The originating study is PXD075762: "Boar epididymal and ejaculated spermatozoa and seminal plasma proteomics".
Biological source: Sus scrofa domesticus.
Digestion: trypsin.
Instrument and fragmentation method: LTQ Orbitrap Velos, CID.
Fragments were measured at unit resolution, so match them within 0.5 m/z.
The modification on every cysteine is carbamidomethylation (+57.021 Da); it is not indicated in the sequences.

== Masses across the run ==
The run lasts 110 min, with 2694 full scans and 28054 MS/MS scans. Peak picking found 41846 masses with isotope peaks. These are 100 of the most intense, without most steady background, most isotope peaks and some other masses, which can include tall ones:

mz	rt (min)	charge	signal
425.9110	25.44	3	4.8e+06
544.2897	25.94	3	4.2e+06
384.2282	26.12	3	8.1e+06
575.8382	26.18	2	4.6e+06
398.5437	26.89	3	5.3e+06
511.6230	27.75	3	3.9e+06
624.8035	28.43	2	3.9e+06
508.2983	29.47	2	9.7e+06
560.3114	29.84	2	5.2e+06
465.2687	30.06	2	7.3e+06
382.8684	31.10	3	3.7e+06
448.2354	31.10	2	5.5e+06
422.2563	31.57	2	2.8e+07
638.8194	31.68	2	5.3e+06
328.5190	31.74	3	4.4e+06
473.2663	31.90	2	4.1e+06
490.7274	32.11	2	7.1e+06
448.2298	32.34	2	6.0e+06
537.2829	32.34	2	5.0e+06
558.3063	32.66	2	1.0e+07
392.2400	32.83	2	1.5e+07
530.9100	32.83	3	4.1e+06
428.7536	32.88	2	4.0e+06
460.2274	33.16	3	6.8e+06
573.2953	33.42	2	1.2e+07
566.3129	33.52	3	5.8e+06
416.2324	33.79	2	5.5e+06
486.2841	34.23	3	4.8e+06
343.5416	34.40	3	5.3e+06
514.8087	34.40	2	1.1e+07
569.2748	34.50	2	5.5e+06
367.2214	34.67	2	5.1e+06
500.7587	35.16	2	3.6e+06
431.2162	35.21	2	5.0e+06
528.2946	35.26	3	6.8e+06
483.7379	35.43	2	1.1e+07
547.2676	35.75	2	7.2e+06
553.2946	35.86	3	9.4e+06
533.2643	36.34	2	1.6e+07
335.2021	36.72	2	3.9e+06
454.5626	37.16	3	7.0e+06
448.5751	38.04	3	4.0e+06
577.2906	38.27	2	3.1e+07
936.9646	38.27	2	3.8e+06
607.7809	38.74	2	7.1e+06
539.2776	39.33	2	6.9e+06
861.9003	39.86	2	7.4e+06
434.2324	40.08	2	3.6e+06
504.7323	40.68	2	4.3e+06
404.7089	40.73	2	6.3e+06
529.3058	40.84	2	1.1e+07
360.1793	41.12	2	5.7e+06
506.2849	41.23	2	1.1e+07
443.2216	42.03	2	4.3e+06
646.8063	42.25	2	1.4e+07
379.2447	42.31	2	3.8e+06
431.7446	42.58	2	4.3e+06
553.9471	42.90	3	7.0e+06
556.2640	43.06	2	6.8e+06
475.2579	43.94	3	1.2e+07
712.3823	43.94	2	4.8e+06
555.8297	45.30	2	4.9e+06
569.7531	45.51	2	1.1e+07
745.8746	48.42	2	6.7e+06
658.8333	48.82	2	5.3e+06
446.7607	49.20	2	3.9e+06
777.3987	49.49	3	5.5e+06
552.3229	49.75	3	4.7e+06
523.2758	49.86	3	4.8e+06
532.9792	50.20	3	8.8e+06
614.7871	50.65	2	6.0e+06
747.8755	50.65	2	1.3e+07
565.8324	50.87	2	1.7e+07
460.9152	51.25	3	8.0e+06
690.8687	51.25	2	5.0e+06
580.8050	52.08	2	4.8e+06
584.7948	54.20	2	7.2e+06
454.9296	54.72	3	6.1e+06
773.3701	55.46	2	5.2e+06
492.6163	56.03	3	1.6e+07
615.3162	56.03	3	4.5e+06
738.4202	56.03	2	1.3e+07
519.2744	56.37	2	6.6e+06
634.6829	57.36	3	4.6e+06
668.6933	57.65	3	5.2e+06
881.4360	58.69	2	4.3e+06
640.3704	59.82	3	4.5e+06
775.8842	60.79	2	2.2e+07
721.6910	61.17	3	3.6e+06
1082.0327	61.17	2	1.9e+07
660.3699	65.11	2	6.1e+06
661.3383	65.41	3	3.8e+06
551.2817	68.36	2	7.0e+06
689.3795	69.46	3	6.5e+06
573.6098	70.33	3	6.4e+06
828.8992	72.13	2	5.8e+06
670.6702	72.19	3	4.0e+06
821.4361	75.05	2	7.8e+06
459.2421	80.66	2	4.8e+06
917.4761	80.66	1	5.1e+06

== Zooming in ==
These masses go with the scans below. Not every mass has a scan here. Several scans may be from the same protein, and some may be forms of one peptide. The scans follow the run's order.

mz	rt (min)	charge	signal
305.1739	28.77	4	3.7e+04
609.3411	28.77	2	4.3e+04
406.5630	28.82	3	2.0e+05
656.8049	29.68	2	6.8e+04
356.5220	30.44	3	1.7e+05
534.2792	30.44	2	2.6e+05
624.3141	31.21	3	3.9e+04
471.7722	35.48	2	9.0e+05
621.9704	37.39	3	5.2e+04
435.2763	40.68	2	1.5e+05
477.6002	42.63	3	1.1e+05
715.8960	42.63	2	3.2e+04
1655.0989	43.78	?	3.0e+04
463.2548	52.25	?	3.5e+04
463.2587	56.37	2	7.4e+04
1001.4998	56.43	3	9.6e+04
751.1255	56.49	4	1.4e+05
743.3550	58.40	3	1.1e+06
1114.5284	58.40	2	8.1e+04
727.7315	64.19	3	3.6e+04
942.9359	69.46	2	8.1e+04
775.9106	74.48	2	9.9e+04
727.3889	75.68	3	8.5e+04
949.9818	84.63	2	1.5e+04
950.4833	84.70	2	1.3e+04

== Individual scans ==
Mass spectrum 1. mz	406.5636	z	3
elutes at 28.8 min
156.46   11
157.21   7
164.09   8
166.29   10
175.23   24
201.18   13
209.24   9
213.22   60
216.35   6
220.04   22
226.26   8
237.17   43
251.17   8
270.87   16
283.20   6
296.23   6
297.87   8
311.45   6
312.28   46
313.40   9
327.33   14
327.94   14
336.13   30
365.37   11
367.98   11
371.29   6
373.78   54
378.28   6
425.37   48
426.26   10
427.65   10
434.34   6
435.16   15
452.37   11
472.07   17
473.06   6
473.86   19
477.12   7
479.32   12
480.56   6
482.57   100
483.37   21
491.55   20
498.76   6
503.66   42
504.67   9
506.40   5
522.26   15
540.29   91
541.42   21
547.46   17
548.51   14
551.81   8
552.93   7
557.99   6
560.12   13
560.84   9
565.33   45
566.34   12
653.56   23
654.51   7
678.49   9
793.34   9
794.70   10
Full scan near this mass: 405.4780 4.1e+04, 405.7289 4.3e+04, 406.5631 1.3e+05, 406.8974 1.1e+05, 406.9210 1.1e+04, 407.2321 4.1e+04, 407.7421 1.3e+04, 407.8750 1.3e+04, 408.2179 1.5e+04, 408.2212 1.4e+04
What it could be:
1. VHQSLLDLHR - firm, 99%
Peak assignments:
156.46   11 = ?
157.21   7 = ?
164.09   8 = ?
166.29   10 = ?
175.23   24 = y1
201.18   13 = ?
209.24   9 = a2
213.22   60 = y3²⁺
216.35   6 = ?
220.04   22 = ?
226.26   8 = ?
237.17   43 = b2
251.17   8 = ?
270.87   16 = y4²⁺
283.20   6 = b5²⁺
296.23   6 = ?
297.87   8 = ?
311.45   6 = ?
312.28   46 = y2
313.40   9 = ?
327.33   14 = y5²⁺
327.94   14 = ?
336.13   30 = ?
365.37   11 = b3
367.98   11 = ?
371.29   6 = ?
373.78   54 = y9³⁺
378.28   6 = ?
425.37   48 = y3
426.26   10 = y3+i
427.65   10 = y7²⁺
434.34   6 = b4-H2O
435.16   15 = ?
452.37   11 = b4
472.07   17 = ?
473.06   6 = ?
473.86   19 = ?
477.12   7 = ?
479.32   12 = ?
480.56   6 = ?
482.57   100 = ?
483.37   21 = ?
491.55   20 = y8²⁺
498.76   6 = ?
503.66   42 = ?
504.67   9 = ?
506.40   5 = ?
522.26   15 = b9²⁺ or y4-H2O
540.29   91 = y4
541.42   21 = y4+i
547.46   17 = ?
548.51   14 = ?
551.81   8 = ?
552.93   7 = ?
557.99   6 = ?
560.12   13 = y9²⁺
560.84   9 = ?
565.33   45 = b5
566.34   12 = b5+i
653.56   23 = y5
654.51   7 = y5+i
678.49   9 = b6
793.34   9 = b7
794.70   10 = ?

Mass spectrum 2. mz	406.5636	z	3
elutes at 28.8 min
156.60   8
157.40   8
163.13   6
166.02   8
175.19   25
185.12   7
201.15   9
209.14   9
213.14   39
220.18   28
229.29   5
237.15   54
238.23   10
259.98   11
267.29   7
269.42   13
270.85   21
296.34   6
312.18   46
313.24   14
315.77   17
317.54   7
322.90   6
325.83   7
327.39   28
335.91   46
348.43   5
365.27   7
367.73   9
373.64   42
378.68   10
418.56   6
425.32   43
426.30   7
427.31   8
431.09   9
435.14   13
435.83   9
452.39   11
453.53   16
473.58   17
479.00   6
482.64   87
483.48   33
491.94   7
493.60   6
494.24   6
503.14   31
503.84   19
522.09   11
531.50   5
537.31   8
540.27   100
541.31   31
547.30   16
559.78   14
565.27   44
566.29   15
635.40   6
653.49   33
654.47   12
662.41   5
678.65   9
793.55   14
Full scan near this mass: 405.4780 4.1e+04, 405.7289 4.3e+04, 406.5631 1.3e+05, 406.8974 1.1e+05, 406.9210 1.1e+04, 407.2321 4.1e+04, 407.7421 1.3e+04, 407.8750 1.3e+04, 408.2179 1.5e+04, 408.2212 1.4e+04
The same precursor as scan 1 and at about the same time. The peaks in common include that scan's y3²⁺, y4, y4²⁺, y5, y5²⁺, y7²⁺, y9²⁺ and y9³⁺.
What it could be:
1. VHQSLLDLHR - firm, 99%
Peak assignments:
156.60   8 = y2²⁺
157.40   8 = ?
163.13   6 = ?
166.02   8 = ?
175.19   25 = y1
185.12   7 = ?
201.15   9 = ?
209.14   9 = a2
213.14   39 = y3²⁺
220.18   28 = ?
229.29   5 = ?
237.15   54 = b2
238.23   10 = ?
259.98   11 = ?
267.29   7 = ?
269.42   13 = ?
270.85   21 = y4²⁺
296.34   6 = ?
312.18   46 = y2
313.24   14 = ?
315.77   17 = ?
317.54   7 = ?
322.90   6 = ?
325.83   7 = ?
327.39   28 = y5²⁺
335.91   46 = ?
348.43   5 = ?
365.27   7 = b3
367.73   9 = ?
373.64   42 = y9³⁺
378.68   10 = ?
418.56   6 = ?
425.32   43 = y3
426.30   7 = y3+i
427.31   8 = y7²⁺
431.09   9 = ?
435.14   13 = ?
435.83   9 = ?
452.39   11 = b4
453.53   16 = ?
473.58   17 = ?
479.00   6 = ?
482.64   87 = ?
483.48   33 = ?
491.94   7 = ?
493.60   6 = ?
494.24   6 = ?
503.14   31 = ?
503.84   19 = ?
522.09   11 = ?
531.50   5 = ?
537.31   8 = ?
540.27   100 = y4
541.31   31 = y4+i
547.30   16 = b5-H2O
559.78   14 = y9²⁺
565.27   44 = b5
566.29   15 = b5+i
635.40   6 = y5-H2O
653.49   33 = y5
654.47   12 = y5+i
662.41   5 = ?
678.65   9 = ?
793.55   14 = b7

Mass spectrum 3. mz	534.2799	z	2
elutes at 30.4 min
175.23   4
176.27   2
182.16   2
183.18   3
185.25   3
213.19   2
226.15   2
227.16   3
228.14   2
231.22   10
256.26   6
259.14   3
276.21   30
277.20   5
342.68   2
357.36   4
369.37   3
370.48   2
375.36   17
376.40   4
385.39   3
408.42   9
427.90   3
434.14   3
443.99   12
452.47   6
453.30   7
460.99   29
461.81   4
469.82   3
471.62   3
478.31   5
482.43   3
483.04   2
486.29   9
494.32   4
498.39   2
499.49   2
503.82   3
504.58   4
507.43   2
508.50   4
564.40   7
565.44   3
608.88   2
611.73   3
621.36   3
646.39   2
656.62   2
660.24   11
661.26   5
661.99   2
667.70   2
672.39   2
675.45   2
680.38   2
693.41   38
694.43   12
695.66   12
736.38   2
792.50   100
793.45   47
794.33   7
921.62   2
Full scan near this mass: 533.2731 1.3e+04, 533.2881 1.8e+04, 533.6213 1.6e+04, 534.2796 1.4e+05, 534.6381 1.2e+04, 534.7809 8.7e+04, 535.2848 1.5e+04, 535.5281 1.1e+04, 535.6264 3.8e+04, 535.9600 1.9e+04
What it could be:
1. FKVERPEY - firm, 99%
Peak assignments:
175.23   4 = ?
176.27   2 = ?
182.16   2 = y1
183.18   3 = ?
185.25   3 = ?
213.19   2 = ?
226.15   2 = ?
227.16   3 = ?
228.14   2 = ?
231.22   10 = ?
256.26   6 = ?
259.14   3 = ?
276.21   30 = b2
277.20   5 = ?
342.68   2 = ?
357.36   4 = b3-H2O
369.37   3 = ?
370.48   2 = ?
375.36   17 = b3
376.40   4 = b3+i
385.39   3 = ?
408.42   9 = y3
427.90   3 = ?
434.14   3 = ?
443.99   12 = b7²⁺
452.47   6 = ?
453.30   7 = ?
460.99   29 = y7²⁺
461.81   4 = ?
469.82   3 = ?
471.62   3 = ?
478.31   5 = ?
482.43   3 = ?
483.04   2 = ?
486.29   9 = b4-H2O
494.32   4 = ?
498.39   2 = ?
499.49   2 = ?
503.82   3 = ?
504.58   4 = ?
507.43   2 = ?
508.50   4 = ?
564.40   7 = y4
565.44   3 = y4+i
608.88   2 = ?
611.73   3 = ?
621.36   3 = ?
646.39   2 = ?
656.62   2 = ?
660.24   11 = ?
661.26   5 = ?
661.99   2 = ?
667.70   2 = ?
672.39   2 = ?
675.45   2 = y5-H2O
680.38   2 = ?
693.41   38 = y5
694.43   12 = y5+i
695.66   12 = ?
736.38   2 = ?
792.50   100 = y6
793.45   47 = y6+i
794.33   7 = ?
921.62   2 = ?

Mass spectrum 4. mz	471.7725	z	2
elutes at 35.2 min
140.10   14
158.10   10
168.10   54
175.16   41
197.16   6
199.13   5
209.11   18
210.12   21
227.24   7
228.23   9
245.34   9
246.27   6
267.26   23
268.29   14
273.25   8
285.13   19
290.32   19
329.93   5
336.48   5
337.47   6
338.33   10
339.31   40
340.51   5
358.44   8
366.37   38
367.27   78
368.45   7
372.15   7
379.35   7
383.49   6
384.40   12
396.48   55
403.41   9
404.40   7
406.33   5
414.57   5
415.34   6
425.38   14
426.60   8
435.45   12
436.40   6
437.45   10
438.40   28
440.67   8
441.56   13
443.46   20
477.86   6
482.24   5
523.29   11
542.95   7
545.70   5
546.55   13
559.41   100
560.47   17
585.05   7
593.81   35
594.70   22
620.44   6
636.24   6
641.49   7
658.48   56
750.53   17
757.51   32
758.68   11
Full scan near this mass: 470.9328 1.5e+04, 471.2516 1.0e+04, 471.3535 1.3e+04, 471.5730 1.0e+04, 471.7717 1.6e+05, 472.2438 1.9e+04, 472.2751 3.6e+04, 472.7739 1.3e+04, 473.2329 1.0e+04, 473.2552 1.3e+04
What it could be:
1. QGVVVGLDR - firm, 99%
Peak assignments:
140.10   14 = ?
158.10   10 = a2 or y1-NH3
168.10   54 = b2-H2O
175.16   41 = y1
197.16   6 = ?
199.13   5 = ?
209.11   18 = ?
210.12   21 = ?
227.24   7 = ?
228.23   9 = ?
245.34   9 = ?
246.27   6 = ?
267.26   23 = b3-H2O
268.29   14 = ?
273.25   8 = ?
285.13   19 = b3
290.32   19 = y2
329.93   5 = y6²⁺
336.48   5 = ?
337.47   6 = ?
338.33   10 = ?
339.31   40 = ?
340.51   5 = ?
358.44   8 = ?
366.37   38 = b4-H2O
367.27   78 = b4-NH3
368.45   7 = b4-NH3+i
372.15   7 = ?
379.35   7 = y7²⁺
383.49   6 = ?
384.40   12 = b4
396.48   55 = ?
403.41   9 = y3
404.40   7 = ?
406.33   5 = ?
414.57   5 = ?
415.34   6 = ?
425.38   14 = ?
426.60   8 = ?
435.45   12 = ?
436.40   6 = ?
437.45   10 = ?
438.40   28 = ?
440.67   8 = ?
441.56   13 = ?
443.46   20 = ?
477.86   6 = ?
482.24   5 = ?
523.29   11 = b6-NH3
542.95   7 = ?
545.70   5 = ?
546.55   13 = ?
559.41   100 = y5
560.47   17 = y5+i
585.05   7 = ?
593.81   35 = ?
594.70   22 = ?
620.44   6 = ?
636.24   6 = ?
641.49   7 = y6-NH3
658.48   56 = y6
750.53   17 = b8-H2O
757.51   32 = y7
758.68   11 = y7+i

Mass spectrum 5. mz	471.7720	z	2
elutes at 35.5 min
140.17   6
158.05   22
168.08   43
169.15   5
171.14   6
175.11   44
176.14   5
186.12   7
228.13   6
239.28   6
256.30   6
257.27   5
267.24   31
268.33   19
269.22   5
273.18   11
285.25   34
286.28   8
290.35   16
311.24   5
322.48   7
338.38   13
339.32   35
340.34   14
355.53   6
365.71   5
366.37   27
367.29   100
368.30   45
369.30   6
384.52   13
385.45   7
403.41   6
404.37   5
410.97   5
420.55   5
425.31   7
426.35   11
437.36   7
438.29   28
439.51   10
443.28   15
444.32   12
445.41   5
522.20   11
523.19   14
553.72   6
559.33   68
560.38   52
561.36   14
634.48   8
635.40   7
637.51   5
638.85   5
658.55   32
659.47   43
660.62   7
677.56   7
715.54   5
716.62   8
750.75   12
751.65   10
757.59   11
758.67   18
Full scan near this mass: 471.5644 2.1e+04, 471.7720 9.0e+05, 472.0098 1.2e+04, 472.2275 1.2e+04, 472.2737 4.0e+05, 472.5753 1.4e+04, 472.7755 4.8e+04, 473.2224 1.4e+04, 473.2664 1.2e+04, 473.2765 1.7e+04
The same precursor as scan 4 and at about the same time. Recurring here: scan 4's b3, b4, y1, y2, y3, y5, y6 and y7.
What it could be:
1. QGVVVGLDR - firm, 99%
Peak assignments:
140.17   6 = ?
158.05   22 = a2 or y1-NH3
168.08   43 = b2-H2O
169.15   5 = ?
171.14   6 = ?
175.11   44 = y1
176.14   5 = ?
186.12   7 = b2
228.13   6 = ?
239.28   6 = ?
256.30   6 = ?
257.27   5 = ?
267.24   31 = b3-H2O
268.33   19 = ?
269.22   5 = ?
273.18   11 = y2-NH3
285.25   34 = b3
286.28   8 = ?
290.35   16 = y2
311.24   5 = ?
322.48   7 = ?
338.38   13 = ?
339.32   35 = ?
340.34   14 = ?
355.53   6 = ?
365.71   5 = ?
366.37   27 = b4-H2O
367.29   100 = ?
368.30   45 = ?
369.30   6 = ?
384.52   13 = b4
385.45   7 = ?
403.41   6 = y3
404.37   5 = ?
410.97   5 = ?
420.55   5 = ?
425.31   7 = ?
426.35   11 = ?
437.36   7 = ?
438.29   28 = ?
439.51   10 = ?
443.28   15 = y4-NH3
444.32   12 = ?
445.41   5 = ?
522.20   11 = ?
523.19   14 = ?
553.72   6 = ?
559.33   68 = y5
560.38   52 = ?
561.36   14 = ?
634.48   8 = ?
635.40   7 = ?
637.51   5 = ?
638.85   5 = ?
658.55   32 = y6
659.47   43 = ?
660.62   7 = ?
677.56   7 = ?
715.54   5 = ?
716.62   8 = ?
750.75   12 = ?
751.65   10 = ?
757.59   11 = y7
758.67   18 = ?

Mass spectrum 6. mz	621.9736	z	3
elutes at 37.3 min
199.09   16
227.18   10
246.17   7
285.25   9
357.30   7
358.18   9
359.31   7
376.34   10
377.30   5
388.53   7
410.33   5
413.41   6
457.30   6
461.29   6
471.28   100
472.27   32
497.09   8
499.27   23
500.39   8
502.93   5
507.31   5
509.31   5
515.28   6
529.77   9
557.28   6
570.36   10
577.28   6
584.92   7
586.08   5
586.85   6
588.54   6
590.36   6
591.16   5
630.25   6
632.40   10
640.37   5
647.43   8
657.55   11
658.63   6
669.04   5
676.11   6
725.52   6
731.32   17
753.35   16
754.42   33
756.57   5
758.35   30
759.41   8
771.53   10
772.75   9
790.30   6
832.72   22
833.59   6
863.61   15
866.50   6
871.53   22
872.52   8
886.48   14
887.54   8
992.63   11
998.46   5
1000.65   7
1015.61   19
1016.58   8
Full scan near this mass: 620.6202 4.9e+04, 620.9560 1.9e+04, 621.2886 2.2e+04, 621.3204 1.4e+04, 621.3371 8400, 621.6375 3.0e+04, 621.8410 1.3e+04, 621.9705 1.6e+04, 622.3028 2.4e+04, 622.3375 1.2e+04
What it could be:
1. HFTEDQLCTVEDIKK picked at isotope +1 - firm, 99%
Peak assignments:
199.09   16 = ?
227.18   10 = ?
246.17   7 = ?
285.25   9 = b2
357.30   7 = ?
358.18   9 = a3
359.31   7 = ?
376.34   10 = ?
377.30   5 = ?
388.53   7 = y3
410.33   5 = ?
413.41   6 = ?
457.30   6 = ?
461.29   6 = ?
471.28   100 = ?
472.27   32 = ?
497.09   8 = y8²⁺
499.27   23 = ?
500.39   8 = ?
502.93   5 = ?
507.31   5 = ?
509.31   5 = ?
515.28   6 = b4
529.77   9 = ?
557.28   6 = ?
570.36   10 = ?
577.28   6 = ?
584.92   7 = ?
586.08   5 = ?
586.85   6 = ?
588.54   6 = ?
590.36   6 = ?
591.16   5 = ?
630.25   6 = b5
632.40   10 = y5
640.37   5 = ?
647.43   8 = ?
657.55   11 = ?
658.63   6 = ?
669.04   5 = ?
676.11   6 = ?
725.52   6 = ?
731.32   17 = y6 or y12-NH3²⁺
753.35   16 = ?
754.42   33 = ?
756.57   5 = ?
758.35   30 = b6
759.41   8 = b6+i
771.53   10 = ?
772.75   9 = ?
790.30   6 = ?
832.72   22 = y7
833.59   6 = y7+i
863.61   15 = y14²⁺
866.50   6 = ?
871.53   22 = b7
872.52   8 = b7+i
886.48   14 = ?
887.54   8 = ?
992.63   11 = y8
998.46   5 = ?
1000.65   7 = ?
1015.61   19 = ?
1016.58   8 = ?

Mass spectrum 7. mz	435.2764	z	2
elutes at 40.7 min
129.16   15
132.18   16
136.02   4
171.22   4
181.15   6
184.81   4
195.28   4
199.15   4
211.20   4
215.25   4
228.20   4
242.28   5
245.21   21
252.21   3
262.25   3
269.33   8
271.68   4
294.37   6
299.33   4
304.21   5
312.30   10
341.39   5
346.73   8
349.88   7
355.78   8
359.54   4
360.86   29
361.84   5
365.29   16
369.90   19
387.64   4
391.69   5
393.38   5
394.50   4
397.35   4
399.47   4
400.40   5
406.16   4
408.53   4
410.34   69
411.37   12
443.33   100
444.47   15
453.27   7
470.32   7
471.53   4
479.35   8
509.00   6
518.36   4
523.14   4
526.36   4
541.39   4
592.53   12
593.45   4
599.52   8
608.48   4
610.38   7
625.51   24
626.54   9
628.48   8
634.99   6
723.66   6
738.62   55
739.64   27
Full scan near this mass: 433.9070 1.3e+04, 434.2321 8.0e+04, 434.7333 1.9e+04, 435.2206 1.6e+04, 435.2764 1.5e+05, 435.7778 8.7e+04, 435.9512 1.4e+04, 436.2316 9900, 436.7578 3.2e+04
What it could be:
1. KIGPLVDK - tentative, 60%
2. DVGKPLIK - speculative, 5%
3. none of these - speculative, 35%
Peak assignments (best match):
129.16   15 = y1-H2O
132.18   16 = ?
136.02   4 = ?
171.22   4 = ?
181.15   6 = ?
184.81   4 = ?
195.28   4 = ?
199.15   4 = ?
211.20   4 = ?
215.25   4 = ?
228.20   4 = ?
242.28   5 = b2
245.21   21 = y2-NH3
252.21   3 = ?
262.25   3 = y2
269.33   8 = ?
271.68   4 = ?
294.37   6 = ?
299.33   4 = b3
304.21   5 = ?
312.30   10 = ?
341.39   5 = ?
346.73   8 = ?
349.88   7 = ?
355.78   8 = ?
359.54   4 = ?
360.86   29 = ?
361.84   5 = ?
365.29   16 = ?
369.90   19 = ?
387.64   4 = ?
391.69   5 = ?
393.38   5 = ?
394.50   4 = ?
397.35   4 = ?
399.47   4 = ?
400.40   5 = ?
406.16   4 = ?
408.53   4 = ?
410.34   69 = ?
411.37   12 = ?
443.33   100 = ?
444.47   15 = ?
453.27   7 = ?
470.32   7 = ?
471.53   4 = ?
479.35   8 = ?
509.00   6 = ?
518.36   4 = ?
523.14   4 = ?
526.36   4 = ?
541.39   4 = ?
592.53   12 = ?
593.45   4 = ?
599.52   8 = ?
608.48   4 = b6
610.38   7 = y6-H2O
625.51   24 = ?
626.54   9 = ?
628.48   8 = y6
634.99   6 = ?
723.66   6 = ?
738.62   55 = ?
739.64   27 = ?

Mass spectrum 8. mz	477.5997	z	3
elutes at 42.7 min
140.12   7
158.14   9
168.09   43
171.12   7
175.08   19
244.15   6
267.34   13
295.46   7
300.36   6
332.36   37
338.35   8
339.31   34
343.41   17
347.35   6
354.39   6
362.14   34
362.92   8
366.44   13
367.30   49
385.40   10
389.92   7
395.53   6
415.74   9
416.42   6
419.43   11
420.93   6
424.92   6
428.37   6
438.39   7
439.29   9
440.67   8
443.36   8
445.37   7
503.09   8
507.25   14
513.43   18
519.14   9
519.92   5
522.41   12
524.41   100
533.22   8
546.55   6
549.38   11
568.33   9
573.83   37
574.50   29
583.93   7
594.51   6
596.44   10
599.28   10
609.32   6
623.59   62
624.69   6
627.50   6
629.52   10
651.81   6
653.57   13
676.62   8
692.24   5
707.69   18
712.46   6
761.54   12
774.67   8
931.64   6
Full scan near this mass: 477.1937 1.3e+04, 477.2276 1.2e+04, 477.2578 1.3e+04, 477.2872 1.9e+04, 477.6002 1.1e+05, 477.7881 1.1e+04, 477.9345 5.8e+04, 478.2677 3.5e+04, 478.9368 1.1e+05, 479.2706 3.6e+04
Against scan 4, the neutral mass is about 488.25 Da heavier. Shared peaks include that scan's y1. Shifted by that mass, divided by the ion's charge: scan 4's y6²⁺ to 573.83 (y10²⁺ here), y7²⁺ to 623.59 (y11²⁺ here).
What it could be:
1. QGVVVGLDRNAFR - firm, 98%
Peak assignments:
140.12   7 = ?
158.14   9 = a2 or y1-NH3
168.09   43 = b2-H2O
171.12   7 = ?
175.08   19 = y1
244.15   6 = ?
267.34   13 = ?
295.46   7 = ?
300.36   6 = ?
332.36   37 = y5²⁺
338.35   8 = ?
339.31   34 = ?
343.41   17 = ?
347.35   6 = ?
354.39   6 = ?
362.14   34 = ?
362.92   8 = ?
366.44   13 = ?
367.30   49 = ?
385.40   10 = ?
389.92   7 = y6²⁺
395.53   6 = ?
415.74   9 = ?
416.42   6 = ?
419.43   11 = ?
420.93   6 = ?
424.92   6 = ?
428.37   6 = ?
438.39   7 = ?
439.29   9 = ?
440.67   8 = ?
443.36   8 = ?
445.37   7 = ?
503.09   8 = ?
507.25   14 = y4
513.43   18 = ?
519.14   9 = ?
519.92   5 = ?
522.41   12 = ?
524.41   100 = y9²⁺
533.22   8 = ?
546.55   6 = ?
549.38   11 = ?
568.33   9 = ?
573.83   37 = y10²⁺
574.50   29 = ?
583.93   7 = ?
594.51   6 = ?
596.44   10 = ?
599.28   10 = ?
609.32   6 = ?
623.59   62 = y11²⁺
624.69   6 = ?
627.50   6 = ?
629.52   10 = ?
651.81   6 = y12²⁺
653.57   13 = b7
676.62   8 = ?
692.24   5 = ?
707.69   18 = ?
712.46   6 = ?
761.54   12 = ?
774.67   8 = ?
931.64   6 = ?

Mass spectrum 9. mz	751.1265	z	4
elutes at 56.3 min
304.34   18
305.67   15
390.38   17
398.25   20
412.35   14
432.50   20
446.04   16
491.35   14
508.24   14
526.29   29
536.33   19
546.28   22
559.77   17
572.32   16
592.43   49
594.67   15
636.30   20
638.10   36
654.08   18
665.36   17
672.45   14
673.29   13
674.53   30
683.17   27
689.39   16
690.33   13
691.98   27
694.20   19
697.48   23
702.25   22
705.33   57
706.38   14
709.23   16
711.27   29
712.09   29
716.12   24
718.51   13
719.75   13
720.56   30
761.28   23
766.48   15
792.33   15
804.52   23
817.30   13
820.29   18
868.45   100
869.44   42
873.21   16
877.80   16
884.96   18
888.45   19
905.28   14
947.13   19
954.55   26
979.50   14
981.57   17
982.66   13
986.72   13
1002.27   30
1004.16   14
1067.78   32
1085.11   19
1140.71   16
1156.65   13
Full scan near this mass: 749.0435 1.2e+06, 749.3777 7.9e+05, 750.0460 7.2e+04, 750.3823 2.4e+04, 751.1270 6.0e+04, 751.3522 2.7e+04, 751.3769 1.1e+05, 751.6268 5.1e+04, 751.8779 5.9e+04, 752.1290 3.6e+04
What it could be:
1. KVPANEHTIQYTLPDGQQIYLCQER - good, 90%
Peak assignments:
304.34   18 = y2
305.67   15 = ?
390.38   17 = ?
398.25   20 = ?
412.35   14 = ?
432.50   20 = y3
446.04   16 = ?
491.35   14 = ?
508.24   14 = ?
526.29   29 = ?
536.33   19 = ?
546.28   22 = ?
559.77   17 = ?
572.32   16 = ?
592.43   49 = y4
594.67   15 = ?
636.30   20 = ?
638.10   36 = ?
654.08   18 = ?
665.36   17 = ?
672.45   14 = ?
673.29   13 = ?
674.53   30 = ?
683.17   27 = ?
689.39   16 = ?
690.33   13 = ?
691.98   27 = b12²⁺
694.20   19 = ?
697.48   23 = ?
702.25   22 = ?
705.33   57 = y5
706.38   14 = y5+i
709.23   16 = ?
711.27   29 = ?
712.09   29 = ?
716.12   24 = ?
718.51   13 = ?
719.75   13 = ?
720.56   30 = ?
761.28   23 = ?
766.48   15 = ?
792.33   15 = ?
804.52   23 = ?
817.30   13 = ?
820.29   18 = ?
868.45   100 = y6
869.44   42 = y6+i
873.21   16 = ?
877.80   16 = ?
884.96   18 = ?
888.45   19 = ?
905.28   14 = ?
947.13   19 = b17²⁺
954.55   26 = ?
979.50   14 = ?
981.57   17 = y7
982.66   13 = y7+i
986.72   13 = ?
1002.27   30 = b18-H2O²⁺
1004.16   14 = ?
1067.78   32 = b19²⁺
1085.11   19 = ?
1140.71   16 = ?
1156.65   13 = ?

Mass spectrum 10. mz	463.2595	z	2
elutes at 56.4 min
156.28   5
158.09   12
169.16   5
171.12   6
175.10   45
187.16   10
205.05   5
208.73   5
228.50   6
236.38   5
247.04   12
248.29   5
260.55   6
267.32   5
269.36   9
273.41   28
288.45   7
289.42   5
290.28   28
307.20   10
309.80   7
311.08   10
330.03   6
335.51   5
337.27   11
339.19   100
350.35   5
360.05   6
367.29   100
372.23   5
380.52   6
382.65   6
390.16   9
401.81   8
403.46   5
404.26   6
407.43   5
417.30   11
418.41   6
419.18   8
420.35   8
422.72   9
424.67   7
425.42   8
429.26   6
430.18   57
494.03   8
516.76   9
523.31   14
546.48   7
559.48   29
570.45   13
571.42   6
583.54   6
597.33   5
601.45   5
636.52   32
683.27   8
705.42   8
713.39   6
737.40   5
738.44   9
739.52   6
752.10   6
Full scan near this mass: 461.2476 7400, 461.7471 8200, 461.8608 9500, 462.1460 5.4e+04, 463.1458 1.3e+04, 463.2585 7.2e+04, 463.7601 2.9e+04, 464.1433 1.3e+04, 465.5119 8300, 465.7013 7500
Relative to scan 5, the neutral mass is about 17.02 Da lighter. The peaks in common include that scan's y1, y2, y3 and y5. Moved by the same mass: that scan's b2 to 169.16, b4 to 367.29.
What it could be:
1. [-17.0265]-QGVVVGLDR - good, 95%
Peak assignments:
156.28   5 = ?
158.09   12 = ?
169.16   5 = b2
171.12   6 = ?
175.10   45 = y1
187.16   10 = ?
205.05   5 = ?
208.73   5 = ?
228.50   6 = ?
236.38   5 = ?
247.04   12 = ?
248.29   5 = ?
260.55   6 = ?
267.32   5 = ?
269.36   9 = ?
273.41   28 = ?
288.45   7 = ?
289.42   5 = ?
290.28   28 = y2
307.20   10 = ?
309.80   7 = ?
311.08   10 = ?
330.03   6 = ?
335.51   5 = ?
337.27   11 = ?
339.19   100 = ?
350.35   5 = b4-NH3
360.05   6 = ?
367.29   100 = b4
372.23   5 = ?
380.52   6 = ?
382.65   6 = ?
390.16   9 = ?
401.81   8 = ?
403.46   5 = y3
404.26   6 = ?
407.43   5 = ?
417.30   11 = ?
418.41   6 = ?
419.18   8 = ?
420.35   8 = ?
422.72   9 = ?
424.67   7 = ?
425.42   8 = ?
429.26   6 = ?
430.18   57 = ?
494.03   8 = ?
516.76   9 = ?
523.31   14 = b6
546.48   7 = ?
559.48   29 = y5
570.45   13 = ?
571.42   6 = ?
583.54   6 = ?
597.33   5 = ?
601.45   5 = ?
636.52   32 = b7
683.27   8 = ?
705.42   8 = ?
713.39   6 = ?
737.40   5 = ?
738.44   9 = ?
739.52   6 = ?
752.10   6 = ?

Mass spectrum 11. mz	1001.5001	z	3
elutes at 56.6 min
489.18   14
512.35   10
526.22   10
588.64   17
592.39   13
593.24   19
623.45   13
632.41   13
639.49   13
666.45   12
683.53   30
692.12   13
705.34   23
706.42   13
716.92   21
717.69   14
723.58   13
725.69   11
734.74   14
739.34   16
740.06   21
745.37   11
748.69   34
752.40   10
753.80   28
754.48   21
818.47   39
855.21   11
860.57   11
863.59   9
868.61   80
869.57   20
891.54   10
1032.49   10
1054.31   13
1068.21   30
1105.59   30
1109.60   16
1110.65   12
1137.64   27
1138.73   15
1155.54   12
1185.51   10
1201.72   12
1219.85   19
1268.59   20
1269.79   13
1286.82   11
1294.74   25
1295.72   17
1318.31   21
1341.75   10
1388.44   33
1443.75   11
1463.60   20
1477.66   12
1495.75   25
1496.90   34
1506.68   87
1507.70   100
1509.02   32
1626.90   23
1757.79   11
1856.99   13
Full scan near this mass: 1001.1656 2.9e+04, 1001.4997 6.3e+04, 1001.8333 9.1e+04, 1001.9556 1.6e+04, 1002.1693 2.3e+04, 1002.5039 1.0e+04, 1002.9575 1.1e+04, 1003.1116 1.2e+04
What it could be:
1. KVPANEHTIQYTLPDGQQIYLCQER picked at isotope +1 - tentative, 60%
2. KVPAN[+0.9840]EHTIQYTLPDGQQIYLCQER - speculative, 15%
3. KVPANEHTIQ[+0.9840]YTLPDGQQIYLCQER - speculative, 5%
4. none of these - speculative, 20%
Peak assignments (best match):
489.18   14 = ?
512.35   10 = ?
526.22   10 = ?
588.64   17 = ?
592.39   13 = y4
593.24   19 = ?
623.45   13 = ?
632.41   13 = ?
639.49   13 = b6
666.45   12 = ?
683.53   30 = ?
692.12   13 = b12²⁺
705.34   23 = y5
706.42   13 = y5+i
716.92   21 = ?
717.69   14 = ?
723.58   13 = ?
725.69   11 = ?
734.74   14 = ?
739.34   16 = ?
740.06   21 = ?
745.37   11 = ?
748.69   34 = b13²⁺
752.40   10 = ?
753.80   28 = y12²⁺
754.48   21 = ?
818.47   39 = ?
855.21   11 = ?
860.57   11 = ?
863.59   9 = ?
868.61   80 = y6
869.57   20 = y6+i
891.54   10 = ?
1032.49   10 = ?
1054.31   13 = ?
1068.21   30 = ?
1105.59   30 = ?
1109.60   16 = y8
1110.65   12 = y8+i
1137.64   27 = ?
1138.73   15 = ?
1155.54   12 = ?
1185.51   10 = ?
1201.72   12 = ?
1219.85   19 = ?
1268.59   20 = ?
1269.79   13 = ?
1286.82   11 = ?
1294.74   25 = y10 or y21-H2O²⁺
1295.72   17 = ?
1318.31   21 = ?
1341.75   10 = ?
1388.44   33 = ?
1443.75   11 = ?
1463.60   20 = ?
1477.66   12 = ?
1495.75   25 = b13
1496.90   34 = ?
1506.68   87 = y12
1507.70   100 = y12+i
1509.02   32 = ?
1626.90   23 = ?
1757.79   11 = ?
1856.99   13 = ?

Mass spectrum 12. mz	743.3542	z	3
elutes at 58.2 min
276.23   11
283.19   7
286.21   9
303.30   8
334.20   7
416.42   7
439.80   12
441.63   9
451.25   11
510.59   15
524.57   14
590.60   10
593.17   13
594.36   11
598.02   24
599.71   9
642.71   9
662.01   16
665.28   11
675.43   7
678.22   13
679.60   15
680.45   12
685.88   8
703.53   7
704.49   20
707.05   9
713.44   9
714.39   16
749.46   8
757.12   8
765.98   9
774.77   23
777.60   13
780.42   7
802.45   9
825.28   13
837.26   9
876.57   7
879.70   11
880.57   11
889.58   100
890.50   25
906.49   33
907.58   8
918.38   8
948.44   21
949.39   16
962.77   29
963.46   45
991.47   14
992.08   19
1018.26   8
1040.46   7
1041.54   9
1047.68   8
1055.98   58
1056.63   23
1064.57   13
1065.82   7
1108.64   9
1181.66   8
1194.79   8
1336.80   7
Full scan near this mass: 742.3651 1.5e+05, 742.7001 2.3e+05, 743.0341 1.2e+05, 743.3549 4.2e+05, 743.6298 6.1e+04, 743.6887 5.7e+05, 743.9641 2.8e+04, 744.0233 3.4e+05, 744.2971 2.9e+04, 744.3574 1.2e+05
What it could be:
1. SQKEFEAQVFKDPNEFGEV - firm, 99%
Peak assignments:
276.23   11 = ?
283.19   7 = ?
286.21   9 = y3-H2O
303.30   8 = ?
334.20   7 = ?
416.42   7 = ?
439.80   12 = ?
441.63   9 = ?
451.25   11 = y4
510.59   15 = ?
524.57   14 = b9²⁺
590.60   10 = ?
593.17   13 = ?
594.36   11 = ?
598.02   24 = b10²⁺
599.71   9 = ?
642.71   9 = ?
662.01   16 = b11²⁺
665.28   11 = ?
675.43   7 = ?
678.22   13 = ?
679.60   15 = ?
680.45   12 = ?
685.88   8 = ?
703.53   7 = ?
704.49   20 = ?
707.05   9 = ?
713.44   9 = ?
714.39   16 = ?
749.46   8 = b6
757.12   8 = ?
765.98   9 = ?
774.77   23 = ?
777.60   13 = ?
780.42   7 = ?
802.45   9 = b7-H2O
825.28   13 = b14²⁺
837.26   9 = ?
876.57   7 = ?
879.70   11 = ?
880.57   11 = b15-H2O²⁺
889.58   100 = b15²⁺
890.50   25 = ?
906.49   33 = y8
907.58   8 = y8+i
918.38   8 = ?
948.44   21 = b8
949.39   16 = b8+i
962.77   29 = ?
963.46   45 = ?
991.47   14 = b17²⁺
992.08   19 = ?
1018.26   8 = ?
1040.46   7 = ?
1041.54   9 = ?
1047.68   8 = ?
1055.98   58 = b18²⁺
1056.63   23 = ?
1064.57   13 = ?
1065.82   7 = ?
1108.64   9 = ?
1181.66   8 = y10
1194.79   8 = ?
1336.80   7 = ?

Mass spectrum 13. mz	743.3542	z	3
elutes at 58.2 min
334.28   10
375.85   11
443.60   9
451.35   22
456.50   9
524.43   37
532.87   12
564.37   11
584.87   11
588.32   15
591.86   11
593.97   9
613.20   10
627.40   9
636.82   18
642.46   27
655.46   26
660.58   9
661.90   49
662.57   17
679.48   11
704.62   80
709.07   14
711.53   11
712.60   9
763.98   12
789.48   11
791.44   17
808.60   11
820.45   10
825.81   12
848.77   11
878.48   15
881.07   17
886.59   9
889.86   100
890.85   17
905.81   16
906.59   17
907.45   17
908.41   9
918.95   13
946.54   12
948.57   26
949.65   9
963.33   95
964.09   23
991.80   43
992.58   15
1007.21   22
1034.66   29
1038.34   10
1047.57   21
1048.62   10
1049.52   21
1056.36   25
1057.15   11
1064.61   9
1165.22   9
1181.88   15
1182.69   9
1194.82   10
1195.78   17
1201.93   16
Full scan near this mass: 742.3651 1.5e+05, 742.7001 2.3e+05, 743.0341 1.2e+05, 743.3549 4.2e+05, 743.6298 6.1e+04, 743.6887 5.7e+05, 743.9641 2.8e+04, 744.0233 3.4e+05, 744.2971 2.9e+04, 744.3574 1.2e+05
The same precursor as scan 12 and at about the same time. Recurring here: scan 12's b8, b9²⁺, b11²⁺, b15²⁺, b17²⁺, b18²⁺, y4 and y8.
What it could be:
1. SQKEFEAQVFKDPNEFGEV - firm, 99%
Peak assignments:
334.28   10 = ?
375.85   11 = ?
443.60   9 = ?
451.35   22 = y4
456.50   9 = ?
524.43   37 = b9²⁺
532.87   12 = ?
564.37   11 = ?
584.87   11 = ?
588.32   15 = ?
591.86   11 = ?
593.97   9 = ?
613.20   10 = ?
627.40   9 = ?
636.82   18 = ?
642.46   27 = ?
655.46   26 = ?
660.58   9 = ?
661.90   49 = b11²⁺
662.57   17 = ?
679.48   11 = ?
704.62   80 = b18³⁺ or y12²⁺
709.07   14 = ?
711.53   11 = ?
712.60   9 = ?
763.98   12 = ?
789.48   11 = ?
791.44   17 = y7
808.60   11 = ?
820.45   10 = b7
825.81   12 = ?
848.77   11 = ?
878.48   15 = y15²⁺
881.07   17 = ?
886.59   9 = ?
889.86   100 = b15²⁺
890.85   17 = ?
905.81   16 = ?
906.59   17 = y8
907.45   17 = ?
908.41   9 = ?
918.95   13 = ?
946.54   12 = ?
948.57   26 = b8
949.65   9 = b8+i
963.33   95 = b16²⁺
964.09   23 = ?
991.80   43 = b17²⁺
992.58   15 = ?
1007.21   22 = y17²⁺
1034.66   29 = y9
1038.34   10 = ?
1047.57   21 = ?
1048.62   10 = ?
1049.52   21 = ?
1056.36   25 = b18²⁺
1057.15   11 = ?
1064.61   9 = ?
1165.22   9 = ?
1181.88   15 = ?
1182.69   9 = ?
1194.82   10 = ?
1195.78   17 = ?
1201.93   16 = ?

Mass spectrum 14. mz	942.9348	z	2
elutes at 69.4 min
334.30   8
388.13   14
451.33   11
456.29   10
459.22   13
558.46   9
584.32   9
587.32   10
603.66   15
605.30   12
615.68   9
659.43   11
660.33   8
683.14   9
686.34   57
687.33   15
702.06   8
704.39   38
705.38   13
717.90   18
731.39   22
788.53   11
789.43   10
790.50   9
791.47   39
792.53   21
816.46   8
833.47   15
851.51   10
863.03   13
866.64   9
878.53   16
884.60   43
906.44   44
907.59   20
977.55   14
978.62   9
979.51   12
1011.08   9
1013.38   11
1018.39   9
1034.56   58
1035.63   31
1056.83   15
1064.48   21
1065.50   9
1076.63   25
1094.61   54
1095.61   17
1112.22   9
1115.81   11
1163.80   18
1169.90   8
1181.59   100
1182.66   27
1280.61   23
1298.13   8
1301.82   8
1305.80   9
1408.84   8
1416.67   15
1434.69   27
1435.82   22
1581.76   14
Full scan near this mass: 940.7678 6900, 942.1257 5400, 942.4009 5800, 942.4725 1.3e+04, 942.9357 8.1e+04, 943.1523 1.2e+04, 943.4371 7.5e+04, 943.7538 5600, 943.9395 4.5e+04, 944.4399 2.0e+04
Against scan 12, the neutral mass is about 343.19 Da lighter. The peaks in common include scan 12's y4, y8 and y10. Moved by the same mass, divided by the ion's charge: that scan's b8 to 605.30 (b5 here), b15²⁺ to 717.90 (b12²⁺ here), b18²⁺ to 884.60 (b15²⁺ here).
What it could be:
1. EFEAQVFKDPNEFGEV - firm, 99%
Peak assignments:
334.30   8 = ?
388.13   14 = b3-H2O
451.33   11 = y4
456.29   10 = ?
459.22   13 = b4-H2O
558.46   9 = ?
584.32   9 = ?
587.32   10 = b5-H2O
603.66   15 = ?
605.30   12 = b5
615.68   9 = ?
659.43   11 = ?
660.33   8 = ?
683.14   9 = ?
686.34   57 = b6-H2O
687.33   15 = ?
702.06   8 = ?
704.39   38 = b6
705.38   13 = b6+i
717.90   18 = b12²⁺
731.39   22 = ?
788.53   11 = ?
789.43   10 = ?
790.50   9 = ?
791.47   39 = y7
792.53   21 = y7+i
816.46   8 = ?
833.47   15 = b7-H2O
851.51   10 = b7
863.03   13 = ?
866.64   9 = ?
878.53   16 = y15²⁺
884.60   43 = b15²⁺
906.44   44 = y8
907.59   20 = y8+i
977.55   14 = ?
978.62   9 = ?
979.51   12 = b8
1011.08   9 = ?
1013.38   11 = ?
1018.39   9 = ?
1034.56   58 = y9
1035.63   31 = y9+i
1056.83   15 = ?
1064.48   21 = ?
1065.50   9 = ?
1076.63   25 = b9-H2O
1094.61   54 = b9
1095.61   17 = b9+i
1112.22   9 = ?
1115.81   11 = ?
1163.80   18 = ?
1169.90   8 = ?
1181.59   100 = y10
1182.66   27 = y10+i
1280.61   23 = y11
1298.13   8 = ?
1301.82   8 = ?
1305.80   9 = b11
1408.84   8 = y12
1416.67   15 = b12-H2O
1434.69   27 = b12
1435.82   22 = b12+i
1581.76   14 = b13

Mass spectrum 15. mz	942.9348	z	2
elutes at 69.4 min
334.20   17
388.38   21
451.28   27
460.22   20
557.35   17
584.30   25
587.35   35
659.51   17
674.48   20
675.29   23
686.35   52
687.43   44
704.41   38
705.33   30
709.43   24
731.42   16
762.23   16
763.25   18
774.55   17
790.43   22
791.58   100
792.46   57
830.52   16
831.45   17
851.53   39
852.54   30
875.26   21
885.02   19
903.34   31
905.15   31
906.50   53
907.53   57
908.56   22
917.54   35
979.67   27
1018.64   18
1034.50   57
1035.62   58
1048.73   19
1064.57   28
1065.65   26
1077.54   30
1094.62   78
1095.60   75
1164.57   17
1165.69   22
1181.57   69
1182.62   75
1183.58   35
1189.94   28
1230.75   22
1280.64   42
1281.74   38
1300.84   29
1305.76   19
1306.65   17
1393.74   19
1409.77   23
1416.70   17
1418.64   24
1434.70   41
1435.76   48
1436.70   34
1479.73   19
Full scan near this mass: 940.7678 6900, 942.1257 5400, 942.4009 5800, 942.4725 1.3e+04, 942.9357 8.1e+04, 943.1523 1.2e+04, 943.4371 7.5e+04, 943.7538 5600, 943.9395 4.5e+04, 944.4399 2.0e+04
The same precursor as scan 14 and at about the same time. Recurring here: that scan's b11, b12, y4, y7, y8, y9, y10 and y11.
What it could be:
1. EFEAQVFKDPNEFGEV - firm, 99%
Peak assignments:
334.20   17 = ?
388.38   21 = b3-H2O
451.28   27 = y4
460.22   20 = ?
557.35   17 = ?
584.30   25 = ?
587.35   35 = b5-H2O
659.51   17 = ?
674.48   20 = ?
675.29   23 = ?
686.35   52 = b6-H2O
687.43   44 = ?
704.41   38 = b6
705.33   30 = ?
709.43   24 = ?
731.42   16 = ?
762.23   16 = ?
763.25   18 = ?
774.55   17 = ?
790.43   22 = ?
791.58   100 = y7
792.46   57 = y7+i
830.52   16 = ?
831.45   17 = ?
851.53   39 = b7
852.54   30 = ?
875.26   21 = ?
885.02   19 = ?
903.34   31 = ?
905.15   31 = ?
906.50   53 = y8
907.53   57 = ?
908.56   22 = ?
917.54   35 = ?
979.67   27 = b8
1018.64   18 = ?
1034.50   57 = y9
1035.62   58 = ?
1048.73   19 = ?
1064.57   28 = ?
1065.65   26 = ?
1077.54   30 = b9-NH3
1094.62   78 = b9
1095.60   75 = ?
1164.57   17 = y10-NH3
1165.69   22 = ?
1181.57   69 = y10
1182.62   75 = ?
1183.58   35 = ?
1189.94   28 = ?
1230.75   22 = ?
1280.64   42 = y11
1281.74   38 = y11+i
1300.84   29 = ?
1305.76   19 = b11
1306.65   17 = b11+i
1393.74   19 = ?
1409.77   23 = ?
1416.70   17 = b12-H2O
1418.64   24 = ?
1434.70   41 = b12
1435.76   48 = ?
1436.70   34 = ?
1479.73   19 = y13

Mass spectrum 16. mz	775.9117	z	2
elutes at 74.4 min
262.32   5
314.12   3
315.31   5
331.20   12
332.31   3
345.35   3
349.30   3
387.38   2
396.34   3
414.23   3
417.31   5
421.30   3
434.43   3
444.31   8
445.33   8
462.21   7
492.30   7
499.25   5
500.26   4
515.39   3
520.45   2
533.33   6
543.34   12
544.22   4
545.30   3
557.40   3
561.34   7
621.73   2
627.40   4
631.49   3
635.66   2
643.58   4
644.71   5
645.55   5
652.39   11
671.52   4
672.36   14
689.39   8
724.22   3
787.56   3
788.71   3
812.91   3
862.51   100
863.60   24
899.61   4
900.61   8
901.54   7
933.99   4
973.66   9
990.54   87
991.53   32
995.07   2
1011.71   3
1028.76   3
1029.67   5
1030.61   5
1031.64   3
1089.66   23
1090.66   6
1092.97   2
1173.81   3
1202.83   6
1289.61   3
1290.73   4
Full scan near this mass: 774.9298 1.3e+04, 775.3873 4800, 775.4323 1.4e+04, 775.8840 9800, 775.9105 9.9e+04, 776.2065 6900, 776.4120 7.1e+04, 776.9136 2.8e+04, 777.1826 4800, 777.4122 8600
What it could be:
1. FNSLVQPICFLGR - firm, 99%
Peak assignments:
262.32   5 = ?
314.12   3 = ?
315.31   5 = ?
331.20   12 = b3-H2O
332.31   3 = ?
345.35   3 = y3
349.30   3 = b3
387.38   2 = ?
396.34   3 = ?
414.23   3 = ?
417.31   5 = ?
421.30   3 = ?
434.43   3 = ?
444.31   8 = b4-H2O
445.33   8 = b4-NH3
462.21   7 = b4
492.30   7 = y4
499.25   5 = ?
500.26   4 = ?
515.39   3 = ?
520.45   2 = ?
533.33   6 = a5
543.34   12 = b5-H2O
544.22   4 = ?
545.30   3 = ?
557.40   3 = ?
561.34   7 = b5
621.73   2 = ?
627.40   4 = ?
631.49   3 = ?
635.66   2 = ?
643.58   4 = ?
644.71   5 = ?
645.55   5 = ?
652.39   11 = y5
671.52   4 = ?
672.36   14 = b6-NH3
689.39   8 = b6
724.22   3 = ?
787.56   3 = ?
788.71   3 = ?
812.91   3 = ?
862.51   100 = y7
863.60   24 = y7+i
899.61   4 = b8
900.61   8 = ?
901.54   7 = ?
933.99   4 = ?
973.66   9 = y8-NH3
990.54   87 = y8
991.53   32 = y8+i
995.07   2 = ?
1011.71   3 = ?
1028.76   3 = ?
1029.67   5 = ?
1030.61   5 = ?
1031.64   3 = ?
1089.66   23 = y9
1090.66   6 = y9+i
1092.97   2 = ?
1173.81   3 = ?
1202.83   6 = y10
1289.61   3 = ?
1290.73   4 = ?

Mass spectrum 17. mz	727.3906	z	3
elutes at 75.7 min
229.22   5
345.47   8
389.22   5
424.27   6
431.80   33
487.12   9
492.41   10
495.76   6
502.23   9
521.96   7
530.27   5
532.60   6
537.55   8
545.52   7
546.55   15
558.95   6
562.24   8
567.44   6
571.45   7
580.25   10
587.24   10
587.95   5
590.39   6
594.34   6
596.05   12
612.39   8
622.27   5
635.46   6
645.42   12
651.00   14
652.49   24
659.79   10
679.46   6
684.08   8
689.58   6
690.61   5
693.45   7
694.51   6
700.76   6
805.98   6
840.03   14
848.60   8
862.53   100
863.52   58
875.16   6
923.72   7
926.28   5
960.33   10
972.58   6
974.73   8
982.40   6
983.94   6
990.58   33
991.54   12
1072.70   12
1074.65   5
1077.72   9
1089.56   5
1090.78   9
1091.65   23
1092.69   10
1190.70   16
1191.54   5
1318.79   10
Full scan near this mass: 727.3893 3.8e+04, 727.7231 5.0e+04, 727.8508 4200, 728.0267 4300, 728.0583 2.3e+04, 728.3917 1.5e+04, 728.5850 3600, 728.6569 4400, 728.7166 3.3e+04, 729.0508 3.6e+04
Against scan 16, this peptide measures about 629.34 Da heavier. Shared peaks include that scan's y3, y4, y5, y7, y8 and y9. Shifted by that mass: scan 16's b4 to 1091.65 (b10 here), b5 to 1190.70 (b11 here), b6 to 1318.79 (b12 here).
What it could be:
1. TDTAIKFNSLVQPICFLGR - firm, 99%
Peak assignments:
229.22   5 = ?
345.47   8 = y3
389.22   5 = b4
424.27   6 = ?
431.80   33 = y7²⁺
487.12   9 = ?
492.41   10 = y4
495.76   6 = ?
502.23   9 = b5
521.96   7 = ?
530.27   5 = ?
532.60   6 = ?
537.55   8 = b10-H2O²⁺
545.52   7 = y9²⁺
546.55   15 = b10²⁺
558.95   6 = ?
562.24   8 = ?
567.44   6 = ?
571.45   7 = ?
580.25   10 = ?
587.24   10 = ?
587.95   5 = ?
590.39   6 = ?
594.34   6 = ?
596.05   12 = b11²⁺
612.39   8 = b6-H2O
622.27   5 = ?
635.46   6 = y5-NH3
645.42   12 = y11²⁺
651.00   14 = b12-H2O²⁺
652.49   24 = y5
659.79   10 = b12²⁺
679.46   6 = ?
684.08   8 = ?
689.58   6 = ?
690.61   5 = ?
693.45   7 = ?
694.51   6 = ?
700.76   6 = ?
805.98   6 = ?
840.03   14 = y14²⁺
848.60   8 = ?
862.53   100 = y7
863.52   58 = y7+i
875.16   6 = ?
923.72   7 = ?
926.28   5 = ?
960.33   10 = ?
972.58   6 = y8-H2O
974.73   8 = ?
982.40   6 = ?
983.94   6 = ?
990.58   33 = y8
991.54   12 = y8+i
1072.70   12 = ?
1074.65   5 = b10-NH3
1077.72   9 = ?
1089.56   5 = y9
1090.78   9 = ?
1091.65   23 = b10
1092.69   10 = b10+i
1190.70   16 = b11
1191.54   5 = b11+i
1318.79   10 = b12

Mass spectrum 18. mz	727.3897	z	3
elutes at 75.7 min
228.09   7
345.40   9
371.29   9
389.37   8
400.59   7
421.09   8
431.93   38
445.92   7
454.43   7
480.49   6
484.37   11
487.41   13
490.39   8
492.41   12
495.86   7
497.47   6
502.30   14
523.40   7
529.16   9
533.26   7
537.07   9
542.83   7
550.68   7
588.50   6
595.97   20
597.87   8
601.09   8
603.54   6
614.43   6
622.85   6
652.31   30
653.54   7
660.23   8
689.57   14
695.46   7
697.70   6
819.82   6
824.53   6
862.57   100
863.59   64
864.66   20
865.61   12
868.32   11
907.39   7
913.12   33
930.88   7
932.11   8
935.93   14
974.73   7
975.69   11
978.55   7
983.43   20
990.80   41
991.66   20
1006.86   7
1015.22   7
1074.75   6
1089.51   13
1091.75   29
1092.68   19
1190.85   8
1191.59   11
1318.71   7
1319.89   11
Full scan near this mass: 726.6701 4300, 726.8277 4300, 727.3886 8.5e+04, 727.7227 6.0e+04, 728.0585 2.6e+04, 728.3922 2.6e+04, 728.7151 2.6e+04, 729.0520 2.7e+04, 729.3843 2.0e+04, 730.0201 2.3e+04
Same precursor as scan 17 and at about the same time. The peaks in common include scan 17's b12²⁺, y3, y4, y5, y7, y7²⁺, y8 and y9.
What it could be:
1. TDTAIKFNSLVQPICFLGR - firm, 99%
Peak assignments:
228.09   7 = ?
345.40   9 = y3
371.29   9 = b4-H2O
389.37   8 = b4 or b7²⁺
400.59   7 = ?
421.09   8 = ?
431.93   38 = y7²⁺
445.92   7 = ?
454.43   7 = ?
480.49   6 = ?
484.37   11 = b5-H2O
487.41   13 = ?
490.39   8 = ?
492.41   12 = y4
495.86   7 = y8²⁺
497.47   6 = ?
502.30   14 = b5
523.40   7 = ?
529.16   9 = ?
533.26   7 = ?
537.07   9 = ?
542.83   7 = ?
550.68   7 = ?
588.50   6 = ?
595.97   20 = b11²⁺
597.87   8 = ?
601.09   8 = ?
603.54   6 = ?
614.43   6 = ?
622.85   6 = ?
652.31   30 = y5
653.54   7 = ?
660.23   8 = b12²⁺
689.57   14 = ?
695.46   7 = ?
697.70   6 = ?
819.82   6 = ?
824.53   6 = ?
862.57   100 = y7
863.59   64 = y7+i
864.66   20 = ?
865.61   12 = ?
868.32   11 = ?
907.39   7 = ?
913.12   33 = ?
930.88   7 = ?
932.11   8 = y16²⁺
935.93   14 = ?
974.73   7 = ?
975.69   11 = ?
978.55   7 = b9
983.43   20 = ?
990.80   41 = y8
991.66   20 = y8+i
1006.86   7 = ?
1015.22   7 = ?
1074.75   6 = ?
1089.51   13 = y9
1091.75   29 = b10
1092.68   19 = b10+i
1190.85   8 = b11
1191.59   11 = ?
1318.71   7 = b12
1319.89   11 = ?

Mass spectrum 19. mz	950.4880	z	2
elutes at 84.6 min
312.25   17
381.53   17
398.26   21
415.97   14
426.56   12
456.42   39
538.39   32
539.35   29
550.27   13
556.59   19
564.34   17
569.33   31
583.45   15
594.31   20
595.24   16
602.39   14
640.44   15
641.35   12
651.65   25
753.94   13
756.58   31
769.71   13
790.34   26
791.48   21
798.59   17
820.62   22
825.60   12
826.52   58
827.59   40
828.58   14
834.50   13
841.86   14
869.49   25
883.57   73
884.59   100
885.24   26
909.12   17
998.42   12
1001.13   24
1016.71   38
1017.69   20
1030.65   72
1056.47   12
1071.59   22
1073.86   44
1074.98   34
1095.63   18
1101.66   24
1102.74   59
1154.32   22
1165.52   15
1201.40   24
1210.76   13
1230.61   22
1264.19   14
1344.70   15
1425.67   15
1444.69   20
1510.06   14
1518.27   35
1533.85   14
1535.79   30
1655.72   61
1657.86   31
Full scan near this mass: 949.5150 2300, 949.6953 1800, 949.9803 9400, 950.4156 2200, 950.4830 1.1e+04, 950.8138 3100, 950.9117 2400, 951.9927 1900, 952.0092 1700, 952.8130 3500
What it could be:
1. EEALLLEAFGPCLPDPK picked at isotope +1 - firm, 99%
Peak assignments:
312.25   17 = b3-H2O
381.53   17 = ?
398.26   21 = ?
415.97   14 = ?
426.56   12 = ?
456.42   39 = y4
538.39   32 = b5-H2O
539.35   29 = ?
550.27   13 = ?
556.59   19 = b5
564.34   17 = ?
569.33   31 = y5
583.45   15 = ?
594.31   20 = ?
595.24   16 = ?
602.39   14 = ?
640.44   15 = ?
641.35   12 = ?
651.65   25 = b6-H2O
753.94   13 = ?
756.58   31 = ?
769.71   13 = ?
790.34   26 = ?
791.48   21 = ?
798.59   17 = b7
820.62   22 = ?
825.60   12 = ?
826.52   58 = y7
827.59   40 = y7+i
828.58   14 = ?
834.50   13 = ?
841.86   14 = ?
869.49   25 = b8
883.57   73 = y8
884.59   100 = ?
885.24   26 = ?
909.12   17 = ?
998.42   12 = ?
1001.13   24 = ?
1016.71   38 = b9
1017.69   20 = b9+i
1030.65   72 = y9
1056.47   12 = ?
1071.59   22 = ?
1073.86   44 = b10
1074.98   34 = b10+i
1095.63   18 = ?
1101.66   24 = y10
1102.74   59 = ?
1154.32   22 = ?
1165.52   15 = ?
1201.40   24 = ?
1210.76   13 = ?
1230.61   22 = y11
1264.19   14 = ?
1344.70   15 = ?
1425.67   15 = ?
1444.69   20 = ?
1510.06   14 = ?
1518.27   35 = ?
1533.85   14 = ?
1535.79   30 = ?
1655.72   61 = b15
1657.86   31 = ?

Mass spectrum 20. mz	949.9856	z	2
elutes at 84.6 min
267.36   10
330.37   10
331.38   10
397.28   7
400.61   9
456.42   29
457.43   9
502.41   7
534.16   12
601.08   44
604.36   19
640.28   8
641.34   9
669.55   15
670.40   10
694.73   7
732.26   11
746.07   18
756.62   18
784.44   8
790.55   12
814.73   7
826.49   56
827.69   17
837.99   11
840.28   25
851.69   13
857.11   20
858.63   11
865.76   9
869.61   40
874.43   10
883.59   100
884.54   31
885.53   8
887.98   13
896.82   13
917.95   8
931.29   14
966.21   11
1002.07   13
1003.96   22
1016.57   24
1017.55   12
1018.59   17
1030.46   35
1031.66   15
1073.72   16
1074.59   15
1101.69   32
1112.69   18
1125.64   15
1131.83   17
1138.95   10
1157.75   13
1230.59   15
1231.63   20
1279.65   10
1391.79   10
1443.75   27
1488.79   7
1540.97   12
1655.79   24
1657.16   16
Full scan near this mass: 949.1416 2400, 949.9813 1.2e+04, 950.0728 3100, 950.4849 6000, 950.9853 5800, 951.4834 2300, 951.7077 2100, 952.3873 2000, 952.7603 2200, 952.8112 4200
What it could be:
1. EEALLLEAFGPCLPDPK - firm, 99%
Peak assignments:
267.36   10 = ?
330.37   10 = b3
331.38   10 = ?
397.28   7 = ?
400.61   9 = ?
456.42   29 = y4
457.43   9 = y4+i
502.41   7 = ?
534.16   12 = ?
601.08   44 = ?
604.36   19 = ?
640.28   8 = ?
641.34   9 = a6
669.55   15 = b6
670.40   10 = ?
694.73   7 = ?
732.26   11 = ?
746.07   18 = ?
756.62   18 = ?
784.44   8 = ?
790.55   12 = ?
814.73   7 = ?
826.49   56 = y7
827.69   17 = ?
837.99   11 = ?
840.28   25 = ?
851.69   13 = b8-H2O
857.11   20 = ?
858.63   11 = ?
865.76   9 = ?
869.61   40 = b8
874.43   10 = ?
883.59   100 = y8
884.54   31 = y8+i
885.53   8 = ?
887.98   13 = ?
896.82   13 = ?
917.95   8 = ?
931.29   14 = ?
966.21   11 = ?
1002.07   13 = ?
1003.96   22 = ?
1016.57   24 = b9
1017.55   12 = b9+i
1018.59   17 = ?
1030.46   35 = y9
1031.66   15 = y9+i
1073.72   16 = b10
1074.59   15 = ?
1101.69   32 = y10
1112.69   18 = ?
1125.64   15 = ?
1131.83   17 = ?
1138.95   10 = ?
1157.75   13 = ?
1230.59   15 = y11
1231.63   20 = ?
1279.65   10 = ?
1391.79   10 = ?
1443.75   27 = b13
1488.79   7 = ?
1540.97   12 = b14
1655.79   24 = b15
1657.16   16 = ?

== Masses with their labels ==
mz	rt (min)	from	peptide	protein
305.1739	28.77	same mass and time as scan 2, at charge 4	VHQSLLDLHR	a variant or close relative of Ferritin (A0A8D0JSV7)
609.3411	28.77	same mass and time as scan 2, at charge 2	VHQSLLDLHR	a variant or close relative of Ferritin (A0A8D0JSV7)
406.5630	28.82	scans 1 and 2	VHQSLLDLHR	a variant or close relative of Ferritin (A0A8D0JSV7)
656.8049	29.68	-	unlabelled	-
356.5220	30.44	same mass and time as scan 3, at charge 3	FKVERPEY	Oxaloacetate tautomerase FAHD1, mitochondrial (A0A8D0N8T5)
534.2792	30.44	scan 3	FKVERPEY	Oxaloacetate tautomerase FAHD1, mitochondrial (A0A8D0N8T5)
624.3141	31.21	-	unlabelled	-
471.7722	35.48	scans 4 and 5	QGVVVGLDR	CLXN
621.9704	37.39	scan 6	HFTEDQLCTVEDIKK picked at isotope +1	ACTL7A
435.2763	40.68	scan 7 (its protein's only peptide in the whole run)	KIGPLVDK (uncertain)	Teneurin-2 (A0A481CP25), if the peptide is right (rests on one peptide)
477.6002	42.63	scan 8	QGVVVGLDRNAFR	CLXN
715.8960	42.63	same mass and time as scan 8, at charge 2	QGVVVGLDRNAFR	CLXN
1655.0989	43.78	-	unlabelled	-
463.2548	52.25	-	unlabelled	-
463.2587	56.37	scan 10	[-17.0265]-QGVVVGLDR	CLXN
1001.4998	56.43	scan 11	KVPANEHTIQYTLPDGQQIYLCQER picked at isotope +1 (uncertain)	ACTL7A, if the peptide is right
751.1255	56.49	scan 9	KVPANEHTIQYTLPDGQQIYLCQER	ACTL7A
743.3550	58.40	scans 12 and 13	SQKEFEAQVFKDPNEFGEV	CLXN
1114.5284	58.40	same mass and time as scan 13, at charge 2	SQKEFEAQVFKDPNEFGEV	CLXN
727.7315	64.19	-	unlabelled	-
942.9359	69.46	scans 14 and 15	EFEAQVFKDPNEFGEV	CLXN
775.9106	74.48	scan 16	FNSLVQPICFLGR	Inactive serine protease 54 (A0A8D0N7A2)
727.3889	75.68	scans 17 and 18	TDTAIKFNSLVQPICFLGR	Inactive serine protease 54 (A0A8D0N7A2)
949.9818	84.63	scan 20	EEALLLEAFGPCLPDPK	CLXN
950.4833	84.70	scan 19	EEALLLEAFGPCLPDPK picked at isotope +1	CLXN

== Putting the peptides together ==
- Scans 4, 5, 8, 10, 12, 13, 14, 15, 19 and 20: 5 peptides of Calaxin (CLXN, A0A8D1T0D0). These scans cover residues 93-105 and 227-262 of its 262 residues.
- Scans 6 and 9: 2 peptides of Actin-like protein 7A (ACTL7A, A0A8D1FNL3). These scans cover residues 267-281 and 295-319 of its 439 residues. Scan 11 may belong here too.
- Scans 16, 17 and 18: 2 peptides of Inactive serine protease 54 (A0A8D0N7A2). These scans cover residues 133-151 of its 395 residues.